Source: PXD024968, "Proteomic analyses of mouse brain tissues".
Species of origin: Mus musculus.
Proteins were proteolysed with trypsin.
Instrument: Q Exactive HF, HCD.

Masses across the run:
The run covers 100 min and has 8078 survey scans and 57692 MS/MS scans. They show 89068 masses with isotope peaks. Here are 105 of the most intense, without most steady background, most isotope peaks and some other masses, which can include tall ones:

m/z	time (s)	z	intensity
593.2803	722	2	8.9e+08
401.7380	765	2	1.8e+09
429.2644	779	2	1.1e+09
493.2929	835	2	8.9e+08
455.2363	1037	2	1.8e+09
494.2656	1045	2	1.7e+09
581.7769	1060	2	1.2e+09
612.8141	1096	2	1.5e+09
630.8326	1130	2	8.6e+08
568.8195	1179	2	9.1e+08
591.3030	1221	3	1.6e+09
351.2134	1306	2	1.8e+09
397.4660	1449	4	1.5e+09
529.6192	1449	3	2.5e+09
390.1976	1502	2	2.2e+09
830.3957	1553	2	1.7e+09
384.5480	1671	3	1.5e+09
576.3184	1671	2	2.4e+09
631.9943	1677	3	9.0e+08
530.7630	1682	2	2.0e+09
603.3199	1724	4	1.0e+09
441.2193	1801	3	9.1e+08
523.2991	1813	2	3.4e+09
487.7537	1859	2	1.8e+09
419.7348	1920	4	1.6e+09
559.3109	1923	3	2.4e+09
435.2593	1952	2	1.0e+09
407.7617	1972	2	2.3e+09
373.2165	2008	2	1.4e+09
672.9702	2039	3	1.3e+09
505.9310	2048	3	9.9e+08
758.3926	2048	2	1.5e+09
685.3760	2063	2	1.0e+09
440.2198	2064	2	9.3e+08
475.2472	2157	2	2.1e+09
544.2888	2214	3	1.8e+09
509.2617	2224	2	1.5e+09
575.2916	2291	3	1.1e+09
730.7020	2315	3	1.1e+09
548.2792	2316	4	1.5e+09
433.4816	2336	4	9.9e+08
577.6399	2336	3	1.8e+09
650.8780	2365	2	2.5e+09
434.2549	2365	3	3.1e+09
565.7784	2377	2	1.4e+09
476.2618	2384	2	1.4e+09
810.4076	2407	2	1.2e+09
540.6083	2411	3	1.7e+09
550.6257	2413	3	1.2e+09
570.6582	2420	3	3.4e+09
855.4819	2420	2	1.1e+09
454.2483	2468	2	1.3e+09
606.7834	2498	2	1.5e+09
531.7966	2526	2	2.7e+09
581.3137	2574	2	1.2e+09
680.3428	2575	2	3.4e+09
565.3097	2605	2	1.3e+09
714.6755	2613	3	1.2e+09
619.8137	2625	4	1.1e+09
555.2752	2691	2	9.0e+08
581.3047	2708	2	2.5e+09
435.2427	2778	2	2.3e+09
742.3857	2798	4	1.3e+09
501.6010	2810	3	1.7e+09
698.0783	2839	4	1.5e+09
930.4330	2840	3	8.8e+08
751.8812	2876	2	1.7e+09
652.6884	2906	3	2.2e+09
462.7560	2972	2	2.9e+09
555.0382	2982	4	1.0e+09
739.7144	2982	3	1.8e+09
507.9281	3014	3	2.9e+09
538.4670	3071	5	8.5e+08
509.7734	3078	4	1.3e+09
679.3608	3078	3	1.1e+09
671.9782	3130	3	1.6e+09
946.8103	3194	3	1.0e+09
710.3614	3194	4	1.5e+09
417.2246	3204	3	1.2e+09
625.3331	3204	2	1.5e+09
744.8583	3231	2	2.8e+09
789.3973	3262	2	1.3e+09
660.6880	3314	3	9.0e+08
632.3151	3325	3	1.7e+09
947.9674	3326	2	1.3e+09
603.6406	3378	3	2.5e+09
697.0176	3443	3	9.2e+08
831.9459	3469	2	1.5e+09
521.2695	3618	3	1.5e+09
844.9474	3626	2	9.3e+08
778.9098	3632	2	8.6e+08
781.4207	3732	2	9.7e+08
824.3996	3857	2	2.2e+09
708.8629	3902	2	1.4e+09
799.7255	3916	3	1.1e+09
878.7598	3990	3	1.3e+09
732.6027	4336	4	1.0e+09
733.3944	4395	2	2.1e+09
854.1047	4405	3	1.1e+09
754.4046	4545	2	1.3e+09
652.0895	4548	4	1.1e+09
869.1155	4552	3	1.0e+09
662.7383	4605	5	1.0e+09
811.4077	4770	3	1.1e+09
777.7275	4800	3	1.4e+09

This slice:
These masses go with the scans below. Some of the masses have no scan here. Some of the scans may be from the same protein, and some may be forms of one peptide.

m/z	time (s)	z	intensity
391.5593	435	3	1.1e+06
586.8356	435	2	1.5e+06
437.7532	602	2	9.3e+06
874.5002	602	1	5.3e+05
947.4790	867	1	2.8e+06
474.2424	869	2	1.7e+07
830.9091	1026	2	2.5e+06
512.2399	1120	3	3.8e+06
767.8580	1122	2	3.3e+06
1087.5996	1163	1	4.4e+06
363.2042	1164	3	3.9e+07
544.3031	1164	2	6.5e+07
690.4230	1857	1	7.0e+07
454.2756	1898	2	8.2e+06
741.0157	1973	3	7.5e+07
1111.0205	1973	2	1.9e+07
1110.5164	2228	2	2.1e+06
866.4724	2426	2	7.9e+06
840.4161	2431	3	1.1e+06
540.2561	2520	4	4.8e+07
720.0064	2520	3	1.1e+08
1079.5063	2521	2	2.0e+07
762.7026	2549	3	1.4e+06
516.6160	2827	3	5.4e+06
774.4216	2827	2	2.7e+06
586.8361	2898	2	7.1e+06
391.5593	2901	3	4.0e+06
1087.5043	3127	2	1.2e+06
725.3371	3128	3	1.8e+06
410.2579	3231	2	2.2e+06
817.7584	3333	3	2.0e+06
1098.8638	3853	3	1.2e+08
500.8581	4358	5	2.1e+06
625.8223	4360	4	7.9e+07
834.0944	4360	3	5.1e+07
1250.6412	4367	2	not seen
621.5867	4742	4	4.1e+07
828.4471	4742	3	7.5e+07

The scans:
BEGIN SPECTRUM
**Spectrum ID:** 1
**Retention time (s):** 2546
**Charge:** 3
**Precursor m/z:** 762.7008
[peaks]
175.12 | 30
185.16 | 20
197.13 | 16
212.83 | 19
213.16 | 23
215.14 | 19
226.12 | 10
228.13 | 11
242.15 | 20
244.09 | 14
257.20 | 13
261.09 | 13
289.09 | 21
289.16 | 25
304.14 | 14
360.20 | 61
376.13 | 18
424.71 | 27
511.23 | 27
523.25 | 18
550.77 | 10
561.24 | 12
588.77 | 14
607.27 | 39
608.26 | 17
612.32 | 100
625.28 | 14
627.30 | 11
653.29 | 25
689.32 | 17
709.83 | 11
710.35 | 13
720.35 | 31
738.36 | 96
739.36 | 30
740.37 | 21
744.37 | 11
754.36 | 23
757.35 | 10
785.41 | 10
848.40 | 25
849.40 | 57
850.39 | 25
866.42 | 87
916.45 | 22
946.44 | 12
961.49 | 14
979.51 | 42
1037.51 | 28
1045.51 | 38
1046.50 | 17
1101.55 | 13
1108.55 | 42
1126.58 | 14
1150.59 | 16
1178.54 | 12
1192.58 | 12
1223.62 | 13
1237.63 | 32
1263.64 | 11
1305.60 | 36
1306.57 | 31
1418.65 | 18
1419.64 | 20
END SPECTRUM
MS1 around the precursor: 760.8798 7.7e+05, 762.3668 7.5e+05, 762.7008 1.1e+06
Matched peaks: 175.12 = y1; 257.20 = b2; 289.16 = y2; 523.25 = b9 2+; 588.77 = b10 2+; 627.30 = y5; 653.29 = b11 2+; 689.32 = b6; 709.83 = b12 2+; 740.37 = y6; 848.40 = y14-NH3 2+; 916.45 = b8; 1045.51 = b9; 1418.65 = b12; 1419.64 = b12 isotope
Interpretation: KKMEGDLNEMEIQLNHSNR (0.90)
Protein: Myosin-1 (Myh1, Q5SX40) (or a close relative)

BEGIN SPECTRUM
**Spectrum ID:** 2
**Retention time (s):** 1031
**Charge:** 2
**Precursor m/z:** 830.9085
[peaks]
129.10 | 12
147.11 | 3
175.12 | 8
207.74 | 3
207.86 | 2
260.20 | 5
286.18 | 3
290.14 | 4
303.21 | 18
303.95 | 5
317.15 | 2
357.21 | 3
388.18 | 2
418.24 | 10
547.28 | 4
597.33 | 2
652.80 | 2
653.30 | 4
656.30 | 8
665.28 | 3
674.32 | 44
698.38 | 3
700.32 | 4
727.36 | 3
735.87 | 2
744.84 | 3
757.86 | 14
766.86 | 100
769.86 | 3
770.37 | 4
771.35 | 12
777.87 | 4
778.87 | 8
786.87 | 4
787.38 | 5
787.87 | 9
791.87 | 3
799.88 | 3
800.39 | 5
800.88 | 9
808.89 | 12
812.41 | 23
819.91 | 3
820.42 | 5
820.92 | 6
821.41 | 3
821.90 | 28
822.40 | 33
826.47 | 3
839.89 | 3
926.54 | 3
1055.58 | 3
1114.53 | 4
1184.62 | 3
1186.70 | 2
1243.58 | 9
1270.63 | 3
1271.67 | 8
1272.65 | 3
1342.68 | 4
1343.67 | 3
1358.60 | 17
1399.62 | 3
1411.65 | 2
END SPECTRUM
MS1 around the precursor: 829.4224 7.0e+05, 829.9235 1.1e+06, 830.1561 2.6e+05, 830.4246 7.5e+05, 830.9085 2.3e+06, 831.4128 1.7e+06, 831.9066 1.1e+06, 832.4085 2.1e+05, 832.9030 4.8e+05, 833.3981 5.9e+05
Matched peaks: no assignments
Interpretation: no confident match

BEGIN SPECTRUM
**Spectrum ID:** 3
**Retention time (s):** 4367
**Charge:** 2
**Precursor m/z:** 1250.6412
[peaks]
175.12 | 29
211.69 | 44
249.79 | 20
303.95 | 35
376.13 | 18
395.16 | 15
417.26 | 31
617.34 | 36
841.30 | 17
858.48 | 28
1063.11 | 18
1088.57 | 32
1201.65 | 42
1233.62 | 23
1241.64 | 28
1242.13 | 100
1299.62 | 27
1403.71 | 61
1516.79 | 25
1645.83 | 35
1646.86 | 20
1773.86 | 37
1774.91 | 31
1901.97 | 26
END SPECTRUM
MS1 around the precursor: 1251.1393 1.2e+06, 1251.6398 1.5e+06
Matched peaks: 175.12 = y1; 417.26 = y4; 617.34 = y6; 858.48 = y8; 1088.57 = y10; 1201.65 = y11; 1241.64 = parent-H2O 2+; 1242.13 = parent-NH3 2+; 1299.62 = b11; 1403.71 = y13; 1516.79 = y14; 1645.83 = y15; 1901.97 = y17
Interpretation: ENKNLQQEISDLTEQIAEGGKR (0.90)
Protein: Myosin-1 (Myh1, Q5SX40) (or a close relative)

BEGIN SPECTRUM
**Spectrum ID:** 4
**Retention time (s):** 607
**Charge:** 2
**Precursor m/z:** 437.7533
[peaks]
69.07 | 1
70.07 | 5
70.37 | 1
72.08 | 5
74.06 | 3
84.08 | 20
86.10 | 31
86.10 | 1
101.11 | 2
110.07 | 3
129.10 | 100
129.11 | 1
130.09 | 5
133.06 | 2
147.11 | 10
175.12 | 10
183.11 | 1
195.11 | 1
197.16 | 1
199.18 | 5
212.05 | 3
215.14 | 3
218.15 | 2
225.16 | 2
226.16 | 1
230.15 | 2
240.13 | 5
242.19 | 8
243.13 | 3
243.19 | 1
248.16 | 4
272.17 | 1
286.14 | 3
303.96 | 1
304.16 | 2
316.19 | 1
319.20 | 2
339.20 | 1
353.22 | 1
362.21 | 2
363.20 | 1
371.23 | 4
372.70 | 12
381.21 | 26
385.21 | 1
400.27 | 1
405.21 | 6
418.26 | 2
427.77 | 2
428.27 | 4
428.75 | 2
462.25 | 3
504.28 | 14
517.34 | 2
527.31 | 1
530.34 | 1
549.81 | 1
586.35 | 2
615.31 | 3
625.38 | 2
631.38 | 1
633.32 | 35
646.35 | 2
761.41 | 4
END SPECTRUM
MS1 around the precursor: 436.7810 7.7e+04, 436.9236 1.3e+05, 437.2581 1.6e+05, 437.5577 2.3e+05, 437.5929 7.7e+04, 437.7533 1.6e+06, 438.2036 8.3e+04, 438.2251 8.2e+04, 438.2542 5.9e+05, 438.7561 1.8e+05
Matched peaks: 72.08 = V immonium; 74.06 = T immonium; 84.08 = K-NH3 immonium; 86.10 = L/I immonium; 101.11 = K immonium; 175.12 = y1; 225.16 = b2-NH3; 242.19 = b2; 304.16 = y2; 353.22 = b3-H2O; 371.23 = b3; 372.70 = y6-NH3 2+; 381.21 = y6 2+; 405.21 = y3; 428.75 = parent-H2O 2+; 504.28 = y4; 615.31 = y5-H2O; 633.32 = y5; 761.41 = y6
Interpretation: IKEVTER (0.99)
Protein: Myosin-1 (Myh1, Q5SX40) (or a close relative)

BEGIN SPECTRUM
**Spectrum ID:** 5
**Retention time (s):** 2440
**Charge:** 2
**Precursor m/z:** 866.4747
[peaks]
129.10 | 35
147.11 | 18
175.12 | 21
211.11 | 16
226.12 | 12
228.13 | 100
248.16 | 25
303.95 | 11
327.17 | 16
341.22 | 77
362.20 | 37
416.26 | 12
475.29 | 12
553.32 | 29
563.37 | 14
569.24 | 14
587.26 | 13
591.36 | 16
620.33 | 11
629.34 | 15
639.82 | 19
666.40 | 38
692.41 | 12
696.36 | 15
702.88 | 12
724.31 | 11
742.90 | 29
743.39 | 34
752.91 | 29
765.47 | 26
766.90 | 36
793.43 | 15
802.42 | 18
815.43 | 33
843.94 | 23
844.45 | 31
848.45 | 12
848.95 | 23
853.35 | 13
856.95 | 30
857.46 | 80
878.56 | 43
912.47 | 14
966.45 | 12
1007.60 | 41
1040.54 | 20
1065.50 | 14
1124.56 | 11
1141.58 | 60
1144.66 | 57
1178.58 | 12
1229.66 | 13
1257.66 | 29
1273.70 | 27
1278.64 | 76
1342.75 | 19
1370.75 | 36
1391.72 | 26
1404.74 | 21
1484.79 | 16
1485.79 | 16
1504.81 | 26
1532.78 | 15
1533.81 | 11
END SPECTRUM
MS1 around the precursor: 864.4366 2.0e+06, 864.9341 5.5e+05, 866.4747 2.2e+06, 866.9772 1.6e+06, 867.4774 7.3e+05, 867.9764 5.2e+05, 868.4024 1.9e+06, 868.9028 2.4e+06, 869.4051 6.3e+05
Matched peaks: 175.12 = y1; 228.13 = a3; 416.26 = y3; 553.32 = y4; 666.40 = y5; 765.47 = y6; 878.56 = y7
Interpretation: TPGVM[Oxidation]DSFLVLHQLR at M+3 (0.65)
Protein: Myosin-7B (Myh7b, A2AQP0), if the peptide is right

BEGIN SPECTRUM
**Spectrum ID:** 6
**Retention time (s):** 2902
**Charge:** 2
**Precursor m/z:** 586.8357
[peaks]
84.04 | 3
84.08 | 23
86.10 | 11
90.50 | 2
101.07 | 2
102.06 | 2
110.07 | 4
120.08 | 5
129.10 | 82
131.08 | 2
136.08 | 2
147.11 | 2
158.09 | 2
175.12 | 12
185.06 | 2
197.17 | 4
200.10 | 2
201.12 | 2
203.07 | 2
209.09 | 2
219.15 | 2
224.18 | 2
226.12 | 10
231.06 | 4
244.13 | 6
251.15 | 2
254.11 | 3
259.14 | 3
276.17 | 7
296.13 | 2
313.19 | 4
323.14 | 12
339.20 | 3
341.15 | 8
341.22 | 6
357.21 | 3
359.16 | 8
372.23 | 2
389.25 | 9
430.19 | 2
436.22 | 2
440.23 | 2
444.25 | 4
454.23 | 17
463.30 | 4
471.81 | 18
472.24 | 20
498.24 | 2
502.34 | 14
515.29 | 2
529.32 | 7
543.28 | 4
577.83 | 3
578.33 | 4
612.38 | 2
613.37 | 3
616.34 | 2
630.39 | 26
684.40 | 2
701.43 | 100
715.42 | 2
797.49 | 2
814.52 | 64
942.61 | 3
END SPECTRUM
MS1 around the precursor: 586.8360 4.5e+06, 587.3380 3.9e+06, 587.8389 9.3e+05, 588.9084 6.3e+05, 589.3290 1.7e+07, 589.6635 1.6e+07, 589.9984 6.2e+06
Matched peaks: 84.04 = Q-NH3 immonium; 84.08 = K-NH3 immonium; 86.10 = L/I immonium; 101.07 = Q immonium; 158.09 = y1-NH3; 175.12 = y1; 200.10 = internal AQ; 203.07 = a2; 231.06 = b2; 244.13 = internal DK; 259.14 = y2-NH3; 276.17 = y2; 313.19 = internal LAQ; 341.15 = b3-H2O; 357.21 = internal DKL; 359.16 = b3; 372.23 = y3-NH3; 389.25 = y3; 444.25 = a4; 454.23 = b4-H2O; 463.30 = y8-NH3 2+; 471.81 = y8 2+; 472.24 = b4; 502.34 = y4; 529.32 = y9 2+; 543.28 = b5; 577.83 = parent-H2O 2+; 578.33 = parent-H2O 2+ isotope; 612.38 = y5-H2O; 613.37 = y5-NH3; 630.39 = y5; 684.40 = y6-NH3; 701.43 = y6; 797.49 = y7-NH3; 814.52 = y7; 942.61 = y8
Interpretation: DDKLAQLITR (0.99)
Protein: Myosin-1 (Myh1, Q5SX40) (or a close relative)

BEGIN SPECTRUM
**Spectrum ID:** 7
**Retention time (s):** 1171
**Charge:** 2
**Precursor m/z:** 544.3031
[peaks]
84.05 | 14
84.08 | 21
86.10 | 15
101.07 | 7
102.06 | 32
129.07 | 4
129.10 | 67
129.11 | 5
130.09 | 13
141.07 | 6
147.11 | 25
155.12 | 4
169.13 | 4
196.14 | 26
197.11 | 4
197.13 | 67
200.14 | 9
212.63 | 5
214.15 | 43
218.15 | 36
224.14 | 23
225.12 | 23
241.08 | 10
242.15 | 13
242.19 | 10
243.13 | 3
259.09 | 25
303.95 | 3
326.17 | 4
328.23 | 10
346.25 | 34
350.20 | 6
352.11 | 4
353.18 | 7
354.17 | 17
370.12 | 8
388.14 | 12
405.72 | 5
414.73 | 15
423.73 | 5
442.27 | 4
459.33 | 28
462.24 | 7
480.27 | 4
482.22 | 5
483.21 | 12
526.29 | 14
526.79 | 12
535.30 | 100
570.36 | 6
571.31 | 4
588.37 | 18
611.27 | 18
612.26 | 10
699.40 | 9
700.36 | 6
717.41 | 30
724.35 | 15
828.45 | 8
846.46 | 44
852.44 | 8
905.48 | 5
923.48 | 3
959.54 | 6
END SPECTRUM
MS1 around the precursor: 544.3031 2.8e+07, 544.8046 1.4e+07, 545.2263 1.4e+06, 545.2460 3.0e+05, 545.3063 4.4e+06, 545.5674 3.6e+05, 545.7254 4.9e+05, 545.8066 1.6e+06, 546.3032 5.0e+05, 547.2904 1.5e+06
Matched peaks: 84.05 = E-H2O immonium; 84.08 = K-NH3 immonium; 86.10 = L/I immonium; 101.07 = a1; 102.06 = E immonium; 129.10 = y1-H2O; 130.09 = y1-NH3; 147.11 = y1; 200.14 = y2-H2O; 214.15 = a2; 218.15 = y2; 224.14 = b2-H2O; 225.12 = b2-NH3; 241.08 = internal EE-H2O; 242.15 = b2; 242.19 = internal IK; 243.13 = internal LE; 259.09 = internal EE; 328.23 = y3-H2O; 346.25 = y3; 350.20 = y6-H2O 2+; 353.18 = b3-H2O; 354.17 = b3-NH3; 370.12 = internal EEE-H2O; 388.14 = internal EEE; 414.73 = y7-H2O 2+; 423.73 = y7 2+; 442.27 = internal EIKA; 459.33 = y4; 462.24 = b8-H2O 2+; 480.27 = y8 2+; 482.22 = b4-H2O; 483.21 = b4-NH3; 535.30 = parent-H2O 2+; 570.36 = y5-H2O; 588.37 = y5; 611.27 = b5-H2O; 699.40 = y6-H2O; 717.41 = y6; 724.35 = b6-H2O; 828.45 = y7-H2O; 846.46 = y7; 852.44 = b7-H2O; 923.48 = b8-H2O; 959.54 = y8
Interpretation: QLEEEIKAK (0.99)
Protein: Myosin-1 (Myh1, Q5SX40)

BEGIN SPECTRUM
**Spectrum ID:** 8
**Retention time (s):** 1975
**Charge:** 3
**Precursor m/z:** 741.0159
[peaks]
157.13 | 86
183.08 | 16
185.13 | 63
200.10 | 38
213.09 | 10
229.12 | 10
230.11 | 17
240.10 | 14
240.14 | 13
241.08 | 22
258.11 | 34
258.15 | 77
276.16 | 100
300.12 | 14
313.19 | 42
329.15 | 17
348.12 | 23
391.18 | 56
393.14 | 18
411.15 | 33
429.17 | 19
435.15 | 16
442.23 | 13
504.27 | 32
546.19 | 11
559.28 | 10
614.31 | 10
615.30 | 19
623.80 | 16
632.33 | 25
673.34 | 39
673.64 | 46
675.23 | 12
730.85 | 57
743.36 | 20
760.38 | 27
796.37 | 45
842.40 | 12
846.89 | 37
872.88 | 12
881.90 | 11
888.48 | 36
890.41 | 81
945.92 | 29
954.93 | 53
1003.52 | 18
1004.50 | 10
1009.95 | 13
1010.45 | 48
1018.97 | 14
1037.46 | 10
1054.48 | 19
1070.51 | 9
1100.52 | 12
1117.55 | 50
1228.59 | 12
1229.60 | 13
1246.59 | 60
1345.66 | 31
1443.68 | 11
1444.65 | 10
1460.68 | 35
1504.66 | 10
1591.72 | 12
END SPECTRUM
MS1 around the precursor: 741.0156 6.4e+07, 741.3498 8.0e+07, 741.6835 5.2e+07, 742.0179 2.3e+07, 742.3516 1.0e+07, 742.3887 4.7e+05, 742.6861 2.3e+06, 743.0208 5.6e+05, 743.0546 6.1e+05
Matched peaks: 157.13 = a2; 185.13 = b2; 200.10 = internal AQ; 229.12 = internal VE; 230.11 = internal QE-CO; 240.10 = internal QE-H2O; 258.11 = internal QE; 258.15 = y2-H2O; 276.16 = y2; 313.19 = b3; 329.15 = internal AQE; 348.12 = internal TMD; 391.18 = y3; 435.15 = internal STMD; 442.23 = b4; 504.27 = y4; 559.28 = y9 2+; 615.30 = y5-NH3; 623.80 = y10 2+; 632.33 = y5; 673.34 = y11 2+; 730.85 = y12 2+; 743.36 = y6-NH3; 760.38 = y6; 796.37 = y13 2+; 846.89 = y14 2+; 881.90 = y15-NH3 2+; 888.48 = y7; 890.41 = y15 2+; 945.92 = y16-H2O 2+; 954.93 = y16 2+; 1009.95 = y17-H2O 2+; 1010.45 = y17-NH3 2+; 1018.97 = y17 2+; 1054.48 = y18 2+; 1100.52 = y9-NH3; 1117.55 = y9; 1228.59 = y10-H2O; 1229.60 = y10-H2O isotope; 1246.59 = y10; 1345.66 = y11; 1460.68 = y12; 1591.72 = y13
Interpretation: LAQESTMDVENDKQQLDEK (0.99)
Protein: Myosin-1 (Myh1, Q5SX40)

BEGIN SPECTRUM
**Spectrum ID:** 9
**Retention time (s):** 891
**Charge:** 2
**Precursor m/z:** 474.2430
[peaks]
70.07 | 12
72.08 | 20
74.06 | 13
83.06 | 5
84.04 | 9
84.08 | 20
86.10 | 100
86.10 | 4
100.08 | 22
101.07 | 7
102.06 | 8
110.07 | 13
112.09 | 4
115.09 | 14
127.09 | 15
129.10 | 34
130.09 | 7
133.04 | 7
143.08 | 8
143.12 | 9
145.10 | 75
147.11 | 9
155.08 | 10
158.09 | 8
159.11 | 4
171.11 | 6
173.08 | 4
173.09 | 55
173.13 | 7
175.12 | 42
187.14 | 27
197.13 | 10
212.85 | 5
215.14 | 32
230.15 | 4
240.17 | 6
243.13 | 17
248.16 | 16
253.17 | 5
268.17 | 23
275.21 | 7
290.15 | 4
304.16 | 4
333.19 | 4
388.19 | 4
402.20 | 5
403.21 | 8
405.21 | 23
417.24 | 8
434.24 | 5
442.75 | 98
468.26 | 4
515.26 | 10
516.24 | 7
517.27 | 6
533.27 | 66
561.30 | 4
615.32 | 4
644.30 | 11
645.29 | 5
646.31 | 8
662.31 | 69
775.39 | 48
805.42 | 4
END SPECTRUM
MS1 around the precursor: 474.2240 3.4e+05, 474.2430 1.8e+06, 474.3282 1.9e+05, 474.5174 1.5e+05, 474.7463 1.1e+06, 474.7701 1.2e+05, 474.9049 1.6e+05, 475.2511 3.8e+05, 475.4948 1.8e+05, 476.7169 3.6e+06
Matched peaks: 74.06 = T immonium; 84.04 = E-H2O immonium; 86.10 = L/I immonium; 101.07 = Q immonium; 102.06 = E immonium; 112.09 = R-NH3 immonium; 145.10 = a2; 155.08 = b2-H2O; 158.09 = y1-NH3; 173.09 = b2; 175.12 = y1; 187.14 = internal TL-CO; 197.13 = internal TL-H2O; 215.14 = internal TL; 243.13 = internal LE; 268.17 = b3-H2O; 304.16 = y2; 405.21 = y3; 515.26 = y4-H2O; 516.24 = y4-NH3; 533.27 = y4; 644.30 = y5-H2O; 662.31 = y5; 775.39 = y6
Interpretation: ATLEQTER (0.99)
Protein: Myosin-1 (Myh1, Q5SX40) (or a close relative)

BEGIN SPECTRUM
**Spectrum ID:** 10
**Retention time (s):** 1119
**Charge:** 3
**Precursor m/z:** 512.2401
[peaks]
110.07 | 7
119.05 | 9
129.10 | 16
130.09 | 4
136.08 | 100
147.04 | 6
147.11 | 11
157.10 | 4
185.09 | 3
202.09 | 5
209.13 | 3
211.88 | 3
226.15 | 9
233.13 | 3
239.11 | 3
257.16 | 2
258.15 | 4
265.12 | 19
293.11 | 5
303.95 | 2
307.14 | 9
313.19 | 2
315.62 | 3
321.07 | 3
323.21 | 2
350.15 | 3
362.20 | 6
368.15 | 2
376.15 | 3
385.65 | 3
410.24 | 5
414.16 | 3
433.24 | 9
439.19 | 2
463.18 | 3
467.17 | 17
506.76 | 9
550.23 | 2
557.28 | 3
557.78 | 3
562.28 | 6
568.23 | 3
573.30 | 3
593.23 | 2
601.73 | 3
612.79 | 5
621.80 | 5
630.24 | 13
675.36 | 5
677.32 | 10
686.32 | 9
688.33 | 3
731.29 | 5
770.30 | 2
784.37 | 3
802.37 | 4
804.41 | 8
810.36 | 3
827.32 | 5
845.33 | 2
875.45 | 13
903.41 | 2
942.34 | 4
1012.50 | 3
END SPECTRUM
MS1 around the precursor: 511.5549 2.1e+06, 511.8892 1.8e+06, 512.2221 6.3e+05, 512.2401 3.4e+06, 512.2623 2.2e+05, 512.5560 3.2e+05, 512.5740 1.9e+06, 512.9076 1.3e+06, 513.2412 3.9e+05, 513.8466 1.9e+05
Matched peaks: 110.07 = H immonium; 129.10 = y1-H2O; 130.09 = y1-NH3; 136.08 = Y immonium; 147.11 = y1; 239.11 = internal TH; 257.16 = y2-H2O; 258.15 = y2-NH3; 265.12 = a2; 293.11 = b2; 350.15 = internal ETH-H2O; 362.20 = y3; 368.15 = internal ETH; 433.24 = y4; 439.19 = internal ETHA; 506.76 = y9 2+; 557.28 = y10 2+; 557.78 = y10 2+ isotope; 562.28 = y5; 612.79 = y11-H2O 2+; 621.80 = y11 2+; 675.36 = y6; 677.32 = y12-H2O 2+; 686.32 = y12 2+; 804.41 = y7; 875.45 = y8; 1012.50 = y9
Interpretation: YEETHAELEASQK (0.99)
Protein: Myosin-1 (Myh1, Q5SX40) (or a close relative)
Probably co-isolated: KPSPYDGGTYC[Carbamidomethyl]C[Carbamidomethyl]K (3+), giving 226.15 = b2; 307.14 = y2; 313.19 = b3; 410.24 = b4; 467.17 = y3; 573.30 = b5; 630.24 = y4; 688.33 = b6; 731.29 = y5; 802.37 = b8; 845.33 = y7

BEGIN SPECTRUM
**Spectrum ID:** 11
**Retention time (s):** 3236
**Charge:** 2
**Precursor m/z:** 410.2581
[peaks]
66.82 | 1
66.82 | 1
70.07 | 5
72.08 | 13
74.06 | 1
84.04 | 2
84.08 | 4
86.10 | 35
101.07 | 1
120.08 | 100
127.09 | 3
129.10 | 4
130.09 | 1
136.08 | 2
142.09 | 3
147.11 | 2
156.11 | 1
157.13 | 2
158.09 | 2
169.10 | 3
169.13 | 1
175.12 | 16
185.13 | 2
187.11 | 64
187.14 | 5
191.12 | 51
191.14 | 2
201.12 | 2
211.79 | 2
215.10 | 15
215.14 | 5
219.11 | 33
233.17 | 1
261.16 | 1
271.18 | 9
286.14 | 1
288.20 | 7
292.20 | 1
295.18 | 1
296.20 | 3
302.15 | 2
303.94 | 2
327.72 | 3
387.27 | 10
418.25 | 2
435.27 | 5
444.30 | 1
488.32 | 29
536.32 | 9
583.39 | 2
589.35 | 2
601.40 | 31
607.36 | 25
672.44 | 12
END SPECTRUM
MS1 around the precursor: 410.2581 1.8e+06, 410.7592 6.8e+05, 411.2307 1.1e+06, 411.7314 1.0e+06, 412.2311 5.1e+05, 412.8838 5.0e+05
Matched peaks: 72.08 = V immonium; 74.06 = T immonium; 86.10 = L/I immonium; 120.08 = F immonium; 157.13 = internal AL-CO; 158.09 = y1-NH3; 175.12 = y1; 185.13 = internal AL; 187.14 = internal LT-CO; 191.12 = a2; 201.12 = internal TV; 215.14 = internal LT; 219.11 = b2; 271.18 = y2-NH3; 288.20 = y2; 292.20 = y5-H2O 2+; 327.72 = y6-H2O 2+; 387.27 = y3; 488.32 = y4; 583.39 = y5-H2O; 601.40 = y5; 672.44 = y6
Interpretation: FALTVIR (0.99)
Protein: Fructose-2,6-bisphosphatase TIGAR (Tigar, Q8BZA9)
Probably co-isolated: DVATFLR (2+), giving 215.10 = b2; 286.14 = b3; 435.27 = y3; 536.32 = y4; 607.36 = y5

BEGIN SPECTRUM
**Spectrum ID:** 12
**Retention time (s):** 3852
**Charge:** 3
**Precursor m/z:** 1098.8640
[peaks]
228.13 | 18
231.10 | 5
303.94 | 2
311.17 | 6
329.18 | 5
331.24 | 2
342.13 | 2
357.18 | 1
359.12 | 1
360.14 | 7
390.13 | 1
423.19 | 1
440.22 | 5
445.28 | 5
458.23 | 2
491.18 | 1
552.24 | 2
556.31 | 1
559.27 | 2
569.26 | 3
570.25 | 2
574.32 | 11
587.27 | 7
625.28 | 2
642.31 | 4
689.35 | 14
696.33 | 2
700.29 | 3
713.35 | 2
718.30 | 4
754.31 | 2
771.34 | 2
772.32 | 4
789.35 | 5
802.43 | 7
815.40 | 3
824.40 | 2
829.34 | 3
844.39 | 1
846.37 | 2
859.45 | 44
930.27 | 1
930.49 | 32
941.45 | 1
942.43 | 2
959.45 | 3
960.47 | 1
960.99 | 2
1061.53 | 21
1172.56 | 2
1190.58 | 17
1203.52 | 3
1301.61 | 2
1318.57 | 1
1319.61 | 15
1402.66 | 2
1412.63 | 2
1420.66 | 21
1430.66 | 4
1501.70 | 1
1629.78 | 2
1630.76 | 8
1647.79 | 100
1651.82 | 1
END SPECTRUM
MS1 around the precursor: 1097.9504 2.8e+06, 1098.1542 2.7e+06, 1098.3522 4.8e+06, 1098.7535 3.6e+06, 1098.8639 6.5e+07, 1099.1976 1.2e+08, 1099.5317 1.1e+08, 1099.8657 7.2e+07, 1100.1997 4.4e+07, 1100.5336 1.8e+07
Matched peaks: 311.17 = b3-H2O; 329.18 = b3; 642.31 = y12 2+; 771.34 = y15-NH3 2+; 1412.63 = y13-H2O; 1430.66 = y13; 1501.70 = y14
Interpretation: TNLPSNTAFRGFGFPQGAFVTETC[Carbamidomethyl]M[Oxidation]SAVAAK at M+1 (0.35)
Protein: Aldehyde oxidase 3 (Aox3, G3X982), if the peptide is right

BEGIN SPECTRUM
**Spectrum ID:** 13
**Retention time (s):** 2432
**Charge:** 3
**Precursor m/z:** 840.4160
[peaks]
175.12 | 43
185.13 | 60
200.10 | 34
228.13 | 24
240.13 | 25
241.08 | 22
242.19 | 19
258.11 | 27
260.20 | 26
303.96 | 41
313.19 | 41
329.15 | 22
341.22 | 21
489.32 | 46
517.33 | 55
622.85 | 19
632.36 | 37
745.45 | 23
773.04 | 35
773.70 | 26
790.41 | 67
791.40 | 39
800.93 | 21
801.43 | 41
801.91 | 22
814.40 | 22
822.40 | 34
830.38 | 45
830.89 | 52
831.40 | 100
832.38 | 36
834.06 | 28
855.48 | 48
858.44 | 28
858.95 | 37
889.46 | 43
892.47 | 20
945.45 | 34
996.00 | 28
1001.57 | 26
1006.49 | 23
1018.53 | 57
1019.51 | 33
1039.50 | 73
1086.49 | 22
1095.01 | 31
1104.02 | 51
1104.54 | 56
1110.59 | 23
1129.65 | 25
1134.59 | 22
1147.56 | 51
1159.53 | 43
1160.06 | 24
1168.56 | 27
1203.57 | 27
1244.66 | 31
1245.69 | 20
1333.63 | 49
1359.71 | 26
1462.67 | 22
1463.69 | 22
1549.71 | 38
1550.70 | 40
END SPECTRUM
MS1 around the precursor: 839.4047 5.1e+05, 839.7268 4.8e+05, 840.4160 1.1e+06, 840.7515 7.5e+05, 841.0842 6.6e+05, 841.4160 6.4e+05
Matched peaks: 185.13 = b2; 242.19 = y2-H2O; 260.20 = y2; 313.19 = b3; 329.15 = internal AQE; 517.33 = y4; 622.85 = y10 2+; 632.36 = y5; 745.45 = y6; 855.48 = y7-H2O; 945.45 = y15 2+; 996.00 = y16 2+; 1001.57 = y8; 1039.50 = y17 2+; 1095.01 = y18-H2O 2+; 1104.02 = y18 2+; 1129.65 = y9; 1159.53 = y19-NH3 2+; 1203.57 = y20 2+
Interpretation: LAQESTM[Carbamidomethyl]DVENDKQQLDEKLK (0.35); else LAQESTMDVE[Carbamidomethyl]NDKQQLDEKLK (0.20); else LAQESTMD[Carbamidomethyl]VENDKQQLDEKLK (0.10)
Protein: Myosin-1 (Myh1, Q5SX40), if the peptide is right

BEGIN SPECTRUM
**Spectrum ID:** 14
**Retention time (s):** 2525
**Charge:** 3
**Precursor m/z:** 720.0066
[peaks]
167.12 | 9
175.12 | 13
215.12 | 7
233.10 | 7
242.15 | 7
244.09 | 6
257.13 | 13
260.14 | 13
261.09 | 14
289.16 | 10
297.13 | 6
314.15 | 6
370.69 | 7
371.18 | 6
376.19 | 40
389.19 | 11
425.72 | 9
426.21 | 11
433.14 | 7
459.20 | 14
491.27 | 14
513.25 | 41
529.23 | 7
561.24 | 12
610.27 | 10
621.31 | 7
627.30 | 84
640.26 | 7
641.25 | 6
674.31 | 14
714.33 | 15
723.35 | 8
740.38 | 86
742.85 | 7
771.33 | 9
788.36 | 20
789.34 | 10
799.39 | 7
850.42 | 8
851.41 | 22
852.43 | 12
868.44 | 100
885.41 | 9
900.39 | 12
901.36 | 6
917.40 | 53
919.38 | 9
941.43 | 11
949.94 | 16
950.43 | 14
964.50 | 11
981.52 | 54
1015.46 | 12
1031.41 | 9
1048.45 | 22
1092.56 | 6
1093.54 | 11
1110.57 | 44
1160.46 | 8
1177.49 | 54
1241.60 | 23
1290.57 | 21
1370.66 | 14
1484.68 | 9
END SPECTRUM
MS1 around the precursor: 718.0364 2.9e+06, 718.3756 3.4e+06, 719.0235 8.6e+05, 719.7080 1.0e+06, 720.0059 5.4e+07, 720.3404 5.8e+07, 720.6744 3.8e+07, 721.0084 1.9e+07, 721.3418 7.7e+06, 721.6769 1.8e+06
Compared with scan 1, the neutral mass is about 128.08 Da lighter. Recurring here: that scan's y1, y2, y5 and y6. Shifted by that mass, divided by the ion's charge: scan 1's b6 to 561.24 (b5 here), b8 to 788.36 (b7 here), b9 2+ to 459.20 (b8 2+ here), b12 to 1290.57 (b11 here).
Matched peaks: 175.12 = y1; 233.10 = internal ME-CO; 242.15 = internal IQ; 244.09 = internal NE; 257.13 = y4 2+; 260.14 = b2; 261.09 = internal ME; 289.16 = y2; 314.15 = y5 2+; 370.69 = y6 2+; 371.18 = b3-H2O; 376.19 = y3; 389.19 = b3; 425.72 = y7-H2O 2+; 426.21 = y7-NH3 2+; 433.14 = internal MEGD; 459.20 = b8 2+; 491.27 = y8 2+; 513.25 = y4; 561.24 = b5; 610.27 = y5-NH3; 621.31 = y10 2+; 627.30 = y5; 674.31 = b6; 714.33 = parent-NH3 3+; 723.35 = y6-NH3; 740.38 = y6; 742.85 = y12 2+; 771.33 = b7-NH3; 788.36 = b7; 799.39 = y13 2+; 850.42 = y7-H2O; 851.41 = y7-NH3; 868.44 = y7; 885.41 = y15 2+; 900.39 = b8-NH3; 917.40 = b8; 941.43 = y16-NH3 2+; 949.94 = y16 2+; 964.50 = y8-NH3; 981.52 = y8; 1015.46 = y17 2+; 1031.41 = b9-NH3; 1048.45 = b9; 1092.56 = y9-H2O; 1093.54 = y9-NH3; 1110.57 = y9; 1160.46 = b10-NH3; 1177.49 = b10; 1241.60 = y10; 1290.57 = b11; 1370.66 = y11; 1484.68 = y12
Interpretation: KMEGDLNEMEIQLNHSNR (0.99)
Protein: Myosin-1 (Myh1, Q5SX40) (or a close relative)

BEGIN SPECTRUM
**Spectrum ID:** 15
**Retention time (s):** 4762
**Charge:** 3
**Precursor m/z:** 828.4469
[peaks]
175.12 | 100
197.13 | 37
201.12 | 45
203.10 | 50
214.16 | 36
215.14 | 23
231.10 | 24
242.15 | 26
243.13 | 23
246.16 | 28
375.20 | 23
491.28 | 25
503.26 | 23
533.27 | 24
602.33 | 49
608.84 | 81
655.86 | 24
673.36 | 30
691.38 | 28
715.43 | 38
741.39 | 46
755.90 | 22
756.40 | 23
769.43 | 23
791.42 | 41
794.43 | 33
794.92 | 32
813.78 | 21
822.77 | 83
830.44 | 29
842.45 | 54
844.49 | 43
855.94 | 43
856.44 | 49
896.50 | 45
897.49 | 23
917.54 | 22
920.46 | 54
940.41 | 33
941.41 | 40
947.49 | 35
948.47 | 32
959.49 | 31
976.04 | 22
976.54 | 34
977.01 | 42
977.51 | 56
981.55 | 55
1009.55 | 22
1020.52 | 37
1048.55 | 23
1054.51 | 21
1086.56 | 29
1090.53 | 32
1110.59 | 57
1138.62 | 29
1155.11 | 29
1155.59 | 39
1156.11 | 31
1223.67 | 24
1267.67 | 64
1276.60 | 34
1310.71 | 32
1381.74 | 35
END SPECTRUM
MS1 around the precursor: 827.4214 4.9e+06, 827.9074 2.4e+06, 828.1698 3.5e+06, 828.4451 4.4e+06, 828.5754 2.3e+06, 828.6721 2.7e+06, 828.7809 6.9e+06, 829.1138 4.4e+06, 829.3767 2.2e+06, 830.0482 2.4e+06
Matched peaks: 175.12 = y1; 533.27 = y4; 608.84 = y10 2+; 673.36 = y11 2+; 822.77 = parent-NH3 3+; 896.50 = b8; 976.04 = b17 2+; 976.54 = b17 2+ isotope; 1086.56 = y9-NH3; 1138.62 = b10; 1155.11 = b20 2+; 1155.59 = y20-NH3 2+; 1267.67 = b11
Interpretation: RANLLQAEIEELRATLEQTER (0.90)
Protein: Myosin-1 (Myh1, Q5SX40) (or a close relative)

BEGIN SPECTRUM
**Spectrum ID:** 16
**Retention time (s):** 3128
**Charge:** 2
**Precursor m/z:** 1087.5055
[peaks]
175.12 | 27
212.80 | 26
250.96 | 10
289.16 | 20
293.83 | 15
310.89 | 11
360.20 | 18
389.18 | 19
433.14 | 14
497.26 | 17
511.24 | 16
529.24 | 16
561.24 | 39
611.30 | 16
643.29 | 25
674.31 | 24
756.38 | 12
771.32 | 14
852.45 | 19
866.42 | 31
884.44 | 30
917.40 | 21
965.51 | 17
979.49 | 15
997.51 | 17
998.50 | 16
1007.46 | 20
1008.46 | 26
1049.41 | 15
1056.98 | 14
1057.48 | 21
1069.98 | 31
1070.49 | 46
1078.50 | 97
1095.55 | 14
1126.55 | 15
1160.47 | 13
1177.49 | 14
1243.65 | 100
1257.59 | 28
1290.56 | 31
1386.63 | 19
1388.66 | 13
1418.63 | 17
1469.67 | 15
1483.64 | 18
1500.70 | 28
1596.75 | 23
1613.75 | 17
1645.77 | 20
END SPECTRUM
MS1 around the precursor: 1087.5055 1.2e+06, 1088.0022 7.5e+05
Against scan 14, the neutral mass is about 16.00 Da heavier. The peaks in common include that scan's b3, b5, b6, b8, b10, b11, y1 and y2. Moved by the same mass: scan 14's y4 to 529.24, y5 to 643.29, y6 to 756.38, y7 to 884.44, y8 to 997.51.
Matched peaks: 175.12 = y1; 289.16 = y2; 389.18 = b3; 511.24 = y4-H2O; 529.24 = y4; 561.24 = b5; 643.29 = y5; 674.31 = b6; 756.38 = y6; 771.32 = b7-NH3; 866.42 = y7-H2O; 884.44 = y7; 917.40 = b8; 979.49 = y8-H2O; 997.51 = y8; 1078.50 = parent-H2O 2+; 1126.55 = y9; 1160.47 = b10-NH3; 1177.49 = b10; 1257.59 = y10; 1290.56 = b11; 1386.63 = y11; 1418.63 = b12; 1483.64 = y12-NH3; 1500.70 = y12; 1596.75 = y13-NH3; 1613.75 = y13; 1645.77 = b14
Interpretation: KMEGDLNEMEIQLNH[Oxidation]SNR (0.99)
Protein: Myosin-1 (Myh1, Q5SX40) (or a close relative)

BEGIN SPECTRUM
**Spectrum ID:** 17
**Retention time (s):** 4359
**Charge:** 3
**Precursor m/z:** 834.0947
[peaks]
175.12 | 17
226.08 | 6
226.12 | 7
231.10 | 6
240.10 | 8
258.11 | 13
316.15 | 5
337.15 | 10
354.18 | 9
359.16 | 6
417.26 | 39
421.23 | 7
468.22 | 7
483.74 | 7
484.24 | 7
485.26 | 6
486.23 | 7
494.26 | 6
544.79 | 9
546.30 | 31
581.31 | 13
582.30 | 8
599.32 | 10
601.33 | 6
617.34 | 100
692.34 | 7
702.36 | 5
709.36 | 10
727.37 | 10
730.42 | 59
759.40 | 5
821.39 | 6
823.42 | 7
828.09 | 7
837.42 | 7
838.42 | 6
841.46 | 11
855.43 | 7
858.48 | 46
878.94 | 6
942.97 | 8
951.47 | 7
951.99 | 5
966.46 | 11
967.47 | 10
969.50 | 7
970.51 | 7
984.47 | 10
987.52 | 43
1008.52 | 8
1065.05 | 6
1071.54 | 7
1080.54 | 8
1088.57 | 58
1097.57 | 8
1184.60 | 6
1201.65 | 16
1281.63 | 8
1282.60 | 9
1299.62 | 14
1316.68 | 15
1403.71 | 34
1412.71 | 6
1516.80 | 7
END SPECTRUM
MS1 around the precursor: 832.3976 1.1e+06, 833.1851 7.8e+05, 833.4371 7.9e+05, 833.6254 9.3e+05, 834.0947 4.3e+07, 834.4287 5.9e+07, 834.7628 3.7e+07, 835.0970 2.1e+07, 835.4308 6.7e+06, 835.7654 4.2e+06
Same neutral mass as scan 3, in a different charge state and at about the same time. Recurring here: scan 3's y1, y4, y6, y8, y10, y11, y13 and y14.
Matched peaks: 175.12 = y1; 226.08 = b2-H2O; 231.10 = internal TE; 240.10 = internal QE-H2O; 258.11 = internal QE; 316.15 = internal ISD; 354.18 = b3-H2O; 359.16 = internal TEQ; 417.26 = y4; 421.23 = y8-NH3 2+; 468.22 = b4-H2O; 483.74 = b8-H2O 2+; 484.24 = b8-H2O 2+ isotope; 485.26 = y9-H2O 2+; 486.23 = b4; 494.26 = y9 2+; 544.79 = y10 2+; 546.30 = y5; 581.31 = b5-H2O; 599.32 = b5; 601.33 = y11 2+; 617.34 = y6; 702.36 = y13 2+; 709.36 = b6-H2O; 727.37 = b6; 730.42 = y7; 823.42 = y15 2+; 828.09 = parent-H2O 3+; 837.42 = b7-H2O; 838.42 = b7-NH3; 841.46 = y8-NH3; 855.43 = b7; 858.48 = y8; 878.94 = y16-NH3 2+; 942.97 = y17-NH3 2+; 951.47 = y17 2+; 966.46 = b8-H2O; 970.51 = y9-NH3; 984.47 = b8; 987.52 = y9; 1065.05 = y19 2+; 1071.54 = y10-NH3; 1080.54 = b9-NH3; 1088.57 = y10; 1097.57 = b9; 1184.60 = b10; 1201.65 = y11; 1282.60 = b11-NH3; 1299.62 = b11; 1316.68 = y12; 1403.71 = y13; 1412.71 = b12; 1516.80 = y14
Interpretation: ENKNLQQEISDLTEQIAEGGKR (0.99)
Protein: Myosin-1 (Myh1, Q5SX40) (or a close relative)

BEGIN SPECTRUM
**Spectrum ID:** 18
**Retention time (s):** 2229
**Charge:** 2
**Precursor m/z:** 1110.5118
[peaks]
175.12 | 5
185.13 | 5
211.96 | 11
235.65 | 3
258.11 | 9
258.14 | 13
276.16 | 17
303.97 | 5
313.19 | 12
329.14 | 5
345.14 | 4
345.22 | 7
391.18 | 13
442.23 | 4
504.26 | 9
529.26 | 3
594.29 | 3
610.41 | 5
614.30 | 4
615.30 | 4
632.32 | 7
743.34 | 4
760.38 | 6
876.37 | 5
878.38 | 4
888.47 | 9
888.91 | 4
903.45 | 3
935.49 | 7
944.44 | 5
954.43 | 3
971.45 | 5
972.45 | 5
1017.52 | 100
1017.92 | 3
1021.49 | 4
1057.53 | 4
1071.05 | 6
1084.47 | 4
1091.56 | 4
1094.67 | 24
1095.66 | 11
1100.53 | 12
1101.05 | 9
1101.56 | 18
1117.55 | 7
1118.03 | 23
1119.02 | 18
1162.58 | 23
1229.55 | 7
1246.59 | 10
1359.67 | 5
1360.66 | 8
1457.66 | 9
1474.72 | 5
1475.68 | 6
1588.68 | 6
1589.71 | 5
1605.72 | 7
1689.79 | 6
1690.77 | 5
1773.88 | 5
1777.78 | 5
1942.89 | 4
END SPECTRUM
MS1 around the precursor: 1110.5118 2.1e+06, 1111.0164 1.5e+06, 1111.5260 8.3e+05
Matched peaks: no assignments
Interpretation: no reliable match

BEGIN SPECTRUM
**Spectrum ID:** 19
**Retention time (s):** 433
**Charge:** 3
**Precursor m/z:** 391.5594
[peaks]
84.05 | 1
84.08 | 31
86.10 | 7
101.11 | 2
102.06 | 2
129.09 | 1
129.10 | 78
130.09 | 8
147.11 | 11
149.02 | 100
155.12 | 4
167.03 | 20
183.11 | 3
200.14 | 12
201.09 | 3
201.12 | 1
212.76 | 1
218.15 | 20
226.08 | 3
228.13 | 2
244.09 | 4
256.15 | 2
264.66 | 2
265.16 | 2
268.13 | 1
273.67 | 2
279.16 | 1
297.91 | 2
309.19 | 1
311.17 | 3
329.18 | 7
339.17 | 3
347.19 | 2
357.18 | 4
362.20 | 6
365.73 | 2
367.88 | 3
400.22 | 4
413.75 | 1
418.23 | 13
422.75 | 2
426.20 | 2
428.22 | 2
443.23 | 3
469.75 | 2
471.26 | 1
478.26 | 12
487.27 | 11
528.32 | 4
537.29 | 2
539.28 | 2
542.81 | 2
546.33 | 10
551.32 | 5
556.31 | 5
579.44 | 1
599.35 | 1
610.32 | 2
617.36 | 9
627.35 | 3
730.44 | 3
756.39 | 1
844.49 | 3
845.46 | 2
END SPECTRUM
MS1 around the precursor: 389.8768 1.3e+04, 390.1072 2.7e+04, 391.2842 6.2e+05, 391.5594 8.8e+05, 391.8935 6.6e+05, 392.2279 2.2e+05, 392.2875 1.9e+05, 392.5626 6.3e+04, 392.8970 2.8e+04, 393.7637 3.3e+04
Matched peaks: 84.05 = E-H2O immonium; 84.08 = K-NH3 immonium; 86.10 = L/I immonium; 101.11 = K immonium; 102.06 = E immonium; 129.10 = y1-H2O; 130.09 = y1-NH3; 147.11 = y1; 183.11 = b2-NH3; 200.14 = b2; 201.12 = y2-NH3; 218.15 = y2; 264.66 = y5-H2O 2+; 273.67 = y5 2+; 309.19 = y6 2+; 311.17 = b3-H2O; 329.18 = b3; 339.17 = internal ENL-H2O; 347.19 = y3; 357.18 = internal ENL; 365.73 = y7 2+; 367.88 = y10 3+; 400.22 = y4-H2O; 413.75 = b8 2+; 418.23 = y4; 422.75 = y8 2+; 426.20 = b4-NH3; 428.22 = internal ENLA; 443.23 = b4; 469.75 = b9-NH3 2+; 478.26 = b9 2+; 487.27 = y9 2+; 528.32 = y5-H2O; 539.28 = b5-NH3; 542.81 = y10-NH3 2+; 546.33 = y5; 551.32 = y10 2+; 556.31 = b5; 599.35 = y6-H2O; 610.32 = b6-NH3; 617.36 = y6; 627.35 = b6; 730.44 = y7; 844.49 = y8
Interpretation: AKENLAKAEAK (0.99)
Protein: Myosin-1 (Myh1, Q5SX40)

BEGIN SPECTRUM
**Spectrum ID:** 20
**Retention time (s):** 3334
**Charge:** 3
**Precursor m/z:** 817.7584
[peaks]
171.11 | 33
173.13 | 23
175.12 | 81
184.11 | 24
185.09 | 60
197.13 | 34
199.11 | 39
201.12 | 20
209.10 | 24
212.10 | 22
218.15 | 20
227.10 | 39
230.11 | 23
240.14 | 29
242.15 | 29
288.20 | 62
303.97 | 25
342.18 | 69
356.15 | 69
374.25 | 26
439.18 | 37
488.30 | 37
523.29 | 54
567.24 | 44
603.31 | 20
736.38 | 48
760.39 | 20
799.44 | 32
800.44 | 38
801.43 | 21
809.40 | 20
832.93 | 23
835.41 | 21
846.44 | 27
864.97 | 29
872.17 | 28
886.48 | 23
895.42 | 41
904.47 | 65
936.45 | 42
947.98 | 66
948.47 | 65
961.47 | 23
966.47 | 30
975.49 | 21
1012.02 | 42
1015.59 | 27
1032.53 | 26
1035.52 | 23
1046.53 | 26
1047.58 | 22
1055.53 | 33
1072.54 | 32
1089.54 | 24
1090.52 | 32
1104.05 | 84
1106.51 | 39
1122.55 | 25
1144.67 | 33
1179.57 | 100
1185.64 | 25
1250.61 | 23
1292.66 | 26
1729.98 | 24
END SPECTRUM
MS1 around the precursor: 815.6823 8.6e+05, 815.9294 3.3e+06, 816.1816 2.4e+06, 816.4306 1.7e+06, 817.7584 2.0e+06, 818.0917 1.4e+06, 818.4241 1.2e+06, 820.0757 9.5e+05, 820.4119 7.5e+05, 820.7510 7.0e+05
Matched peaks: 175.12 = y1; 184.11 = b3-H2O 2+; 342.18 = b6 2+; 736.38 = b13-H2O 2+; 846.44 = y7; 961.47 = y8; 1072.54 = b19-NH3 2+
Interpretation: QQKSNPVHEIQSLDEVTNLDR at M+1 (0.30); else QQKSNPVHEIQ[Deamidated]SLDEVTNLDR (0.15); else MLRGGSM[Oxidation]TAELGVGFALRAVNER (0.05)
Protein: Endoplasmic reticulum resident protein 44 (Erp44, Q9D1Q6), if the peptide is right

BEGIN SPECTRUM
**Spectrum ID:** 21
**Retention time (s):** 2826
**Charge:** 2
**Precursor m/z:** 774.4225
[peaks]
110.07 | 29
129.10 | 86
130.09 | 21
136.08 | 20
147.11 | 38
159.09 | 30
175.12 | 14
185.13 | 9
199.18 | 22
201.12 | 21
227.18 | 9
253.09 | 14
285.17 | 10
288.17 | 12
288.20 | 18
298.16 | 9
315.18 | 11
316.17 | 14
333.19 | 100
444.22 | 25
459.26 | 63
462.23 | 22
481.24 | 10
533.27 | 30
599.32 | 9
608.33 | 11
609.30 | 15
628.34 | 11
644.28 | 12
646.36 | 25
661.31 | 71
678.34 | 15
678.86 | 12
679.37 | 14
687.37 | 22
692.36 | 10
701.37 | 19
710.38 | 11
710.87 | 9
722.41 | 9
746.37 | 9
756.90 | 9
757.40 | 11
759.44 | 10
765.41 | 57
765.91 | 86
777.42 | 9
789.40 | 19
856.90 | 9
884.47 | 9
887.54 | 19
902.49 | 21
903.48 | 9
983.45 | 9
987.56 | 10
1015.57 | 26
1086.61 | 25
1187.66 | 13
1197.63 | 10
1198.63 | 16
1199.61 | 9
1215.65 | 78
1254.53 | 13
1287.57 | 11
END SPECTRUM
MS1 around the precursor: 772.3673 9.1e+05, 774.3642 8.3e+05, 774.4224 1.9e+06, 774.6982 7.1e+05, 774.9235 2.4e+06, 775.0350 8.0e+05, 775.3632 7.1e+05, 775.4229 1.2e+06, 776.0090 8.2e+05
Matched peaks: 129.10 = y1-H2O; 130.09 = y1-NH3; 147.11 = y1; 159.09 = W immonium; 185.13 = internal LA; 199.18 = internal IL-CO; 227.18 = internal IL; 285.17 = b2; 315.18 = y2-H2O; 316.17 = y2-NH3; 333.19 = y2; 444.22 = y3-H2O; 462.23 = y3; 533.27 = y4; 599.32 = b10-H2O 2+; 608.33 = b10 2+; 628.34 = y5-H2O; 644.28 = b5-NH3; 646.36 = y5; 661.31 = b5; 692.36 = b11-H2O 2+; 701.37 = b11 2+; 759.44 = y6; 765.41 = parent-H2O 2+; 765.91 = parent-NH3 2+; 789.40 = b6; 884.47 = b7-H2O; 887.54 = y7; 902.49 = b7; 1015.57 = b8; 1086.61 = b9; 1187.66 = a10; 1197.63 = b10-H2O; 1215.65 = b10
Interpretation: QRNFDKILAEWK (0.99)
Protein: Myosin-1 (Myh1, Q5SX40) (or a close relative)

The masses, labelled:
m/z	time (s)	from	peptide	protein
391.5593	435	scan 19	AKENLAKAEAK	Myh1
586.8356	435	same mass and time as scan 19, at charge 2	AKENLAKAEAK	Myh1
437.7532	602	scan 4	IKEVTER	Myh1 (or a close relative)
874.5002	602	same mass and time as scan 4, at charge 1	IKEVTER	Myh1 (or a close relative)
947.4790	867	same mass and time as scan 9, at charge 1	ATLEQTER	Myh1 (or a close relative)
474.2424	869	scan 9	ATLEQTER	Myh1 (or a close relative)
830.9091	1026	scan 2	not assigned	-
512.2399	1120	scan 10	YEETHAELEASQK	Myh1 (or a close relative)
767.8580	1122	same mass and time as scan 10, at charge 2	YEETHAELEASQK	Myh1 (or a close relative)
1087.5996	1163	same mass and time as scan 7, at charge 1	QLEEEIKAK	Myh1
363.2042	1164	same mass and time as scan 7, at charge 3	QLEEEIKAK	Myh1
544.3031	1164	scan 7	QLEEEIKAK	Myh1
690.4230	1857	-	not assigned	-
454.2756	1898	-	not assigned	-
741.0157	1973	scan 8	LAQESTMDVENDKQQLDEK	Myh1
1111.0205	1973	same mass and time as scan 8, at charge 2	LAQESTMDVENDKQQLDEK	Myh1
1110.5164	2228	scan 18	not assigned	-
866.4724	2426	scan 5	TPGVM[Oxidation]DSFLVLHQLR at M+3 (uncertain)	Myh7b, if the peptide is right
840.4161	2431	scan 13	LAQESTM[Carbamidomethyl]DVENDKQQLDEKLK (only a guess)	Myh1, if the peptide is right
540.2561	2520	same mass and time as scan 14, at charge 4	KMEGDLNEMEIQLNHSNR	Myh1 (or a close relative)
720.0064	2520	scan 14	KMEGDLNEMEIQLNHSNR	Myh1 (or a close relative)
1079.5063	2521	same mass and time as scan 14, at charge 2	KMEGDLNEMEIQLNHSNR	Myh1 (or a close relative)
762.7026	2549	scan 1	KKMEGDLNEMEIQLNHSNR	Myh1 (or a close relative)
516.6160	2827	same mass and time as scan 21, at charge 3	QRNFDKILAEWK	Myh1 (or a close relative)
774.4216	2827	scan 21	QRNFDKILAEWK	Myh1 (or a close relative)
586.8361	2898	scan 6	DDKLAQLITR	Myh1 (or a close relative)
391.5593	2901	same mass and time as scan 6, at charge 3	DDKLAQLITR	Myh1 (or a close relative)
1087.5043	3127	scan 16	KMEGDLNEMEIQLNH[Oxidation]SNR	Myh1 (or a close relative)
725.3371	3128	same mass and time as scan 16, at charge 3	KMEGDLNEMEIQLNH[Oxidation]SNR	Myh1 (or a close relative)
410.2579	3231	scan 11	FALTVIR	Tigar
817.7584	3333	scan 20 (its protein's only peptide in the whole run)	QQKSNPVHEIQSLDEVTNLDR at M+1 (only a guess)	Erp44, if the peptide is right (rests on one peptide)
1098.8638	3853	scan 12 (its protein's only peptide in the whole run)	TNLPSNTAFRGFGFPQGAFVTETC[Carbamidomethyl]M[Oxidation]SAVAAK at M+1 (only a guess)	Aox3, if the peptide is right (rests on one peptide)
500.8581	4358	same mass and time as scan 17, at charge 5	ENKNLQQEISDLTEQIAEGGKR	Myh1 (or a close relative)
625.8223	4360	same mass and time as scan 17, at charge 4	ENKNLQQEISDLTEQIAEGGKR	Myh1 (or a close relative)
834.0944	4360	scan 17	ENKNLQQEISDLTEQIAEGGKR	Myh1 (or a close relative)
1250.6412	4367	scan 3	ENKNLQQEISDLTEQIAEGGKR	Myh1 (or a close relative)
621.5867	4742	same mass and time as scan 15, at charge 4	RANLLQAEIEELRATLEQTER	Myh1 (or a close relative)
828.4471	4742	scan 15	RANLLQAEIEELRATLEQTER	Myh1 (or a close relative)

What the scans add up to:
- Scans 1, 3, 4, 6, 7, 8, 9, 10, 14, 15, 16, 17, 19 and 21: 12 peptides of Myosin-1 (Myh1, Q5SX40). These scans cover residues 785-794, 866-876, 926-932, 1068-1086, 1325-1333, 1453-1464, 1467-1479, 1508-1529, 1623-1641 and 1684-1704 of its 1942 residues. 9 of the peptides could also come from a close relative. Scan 13 may belong here too.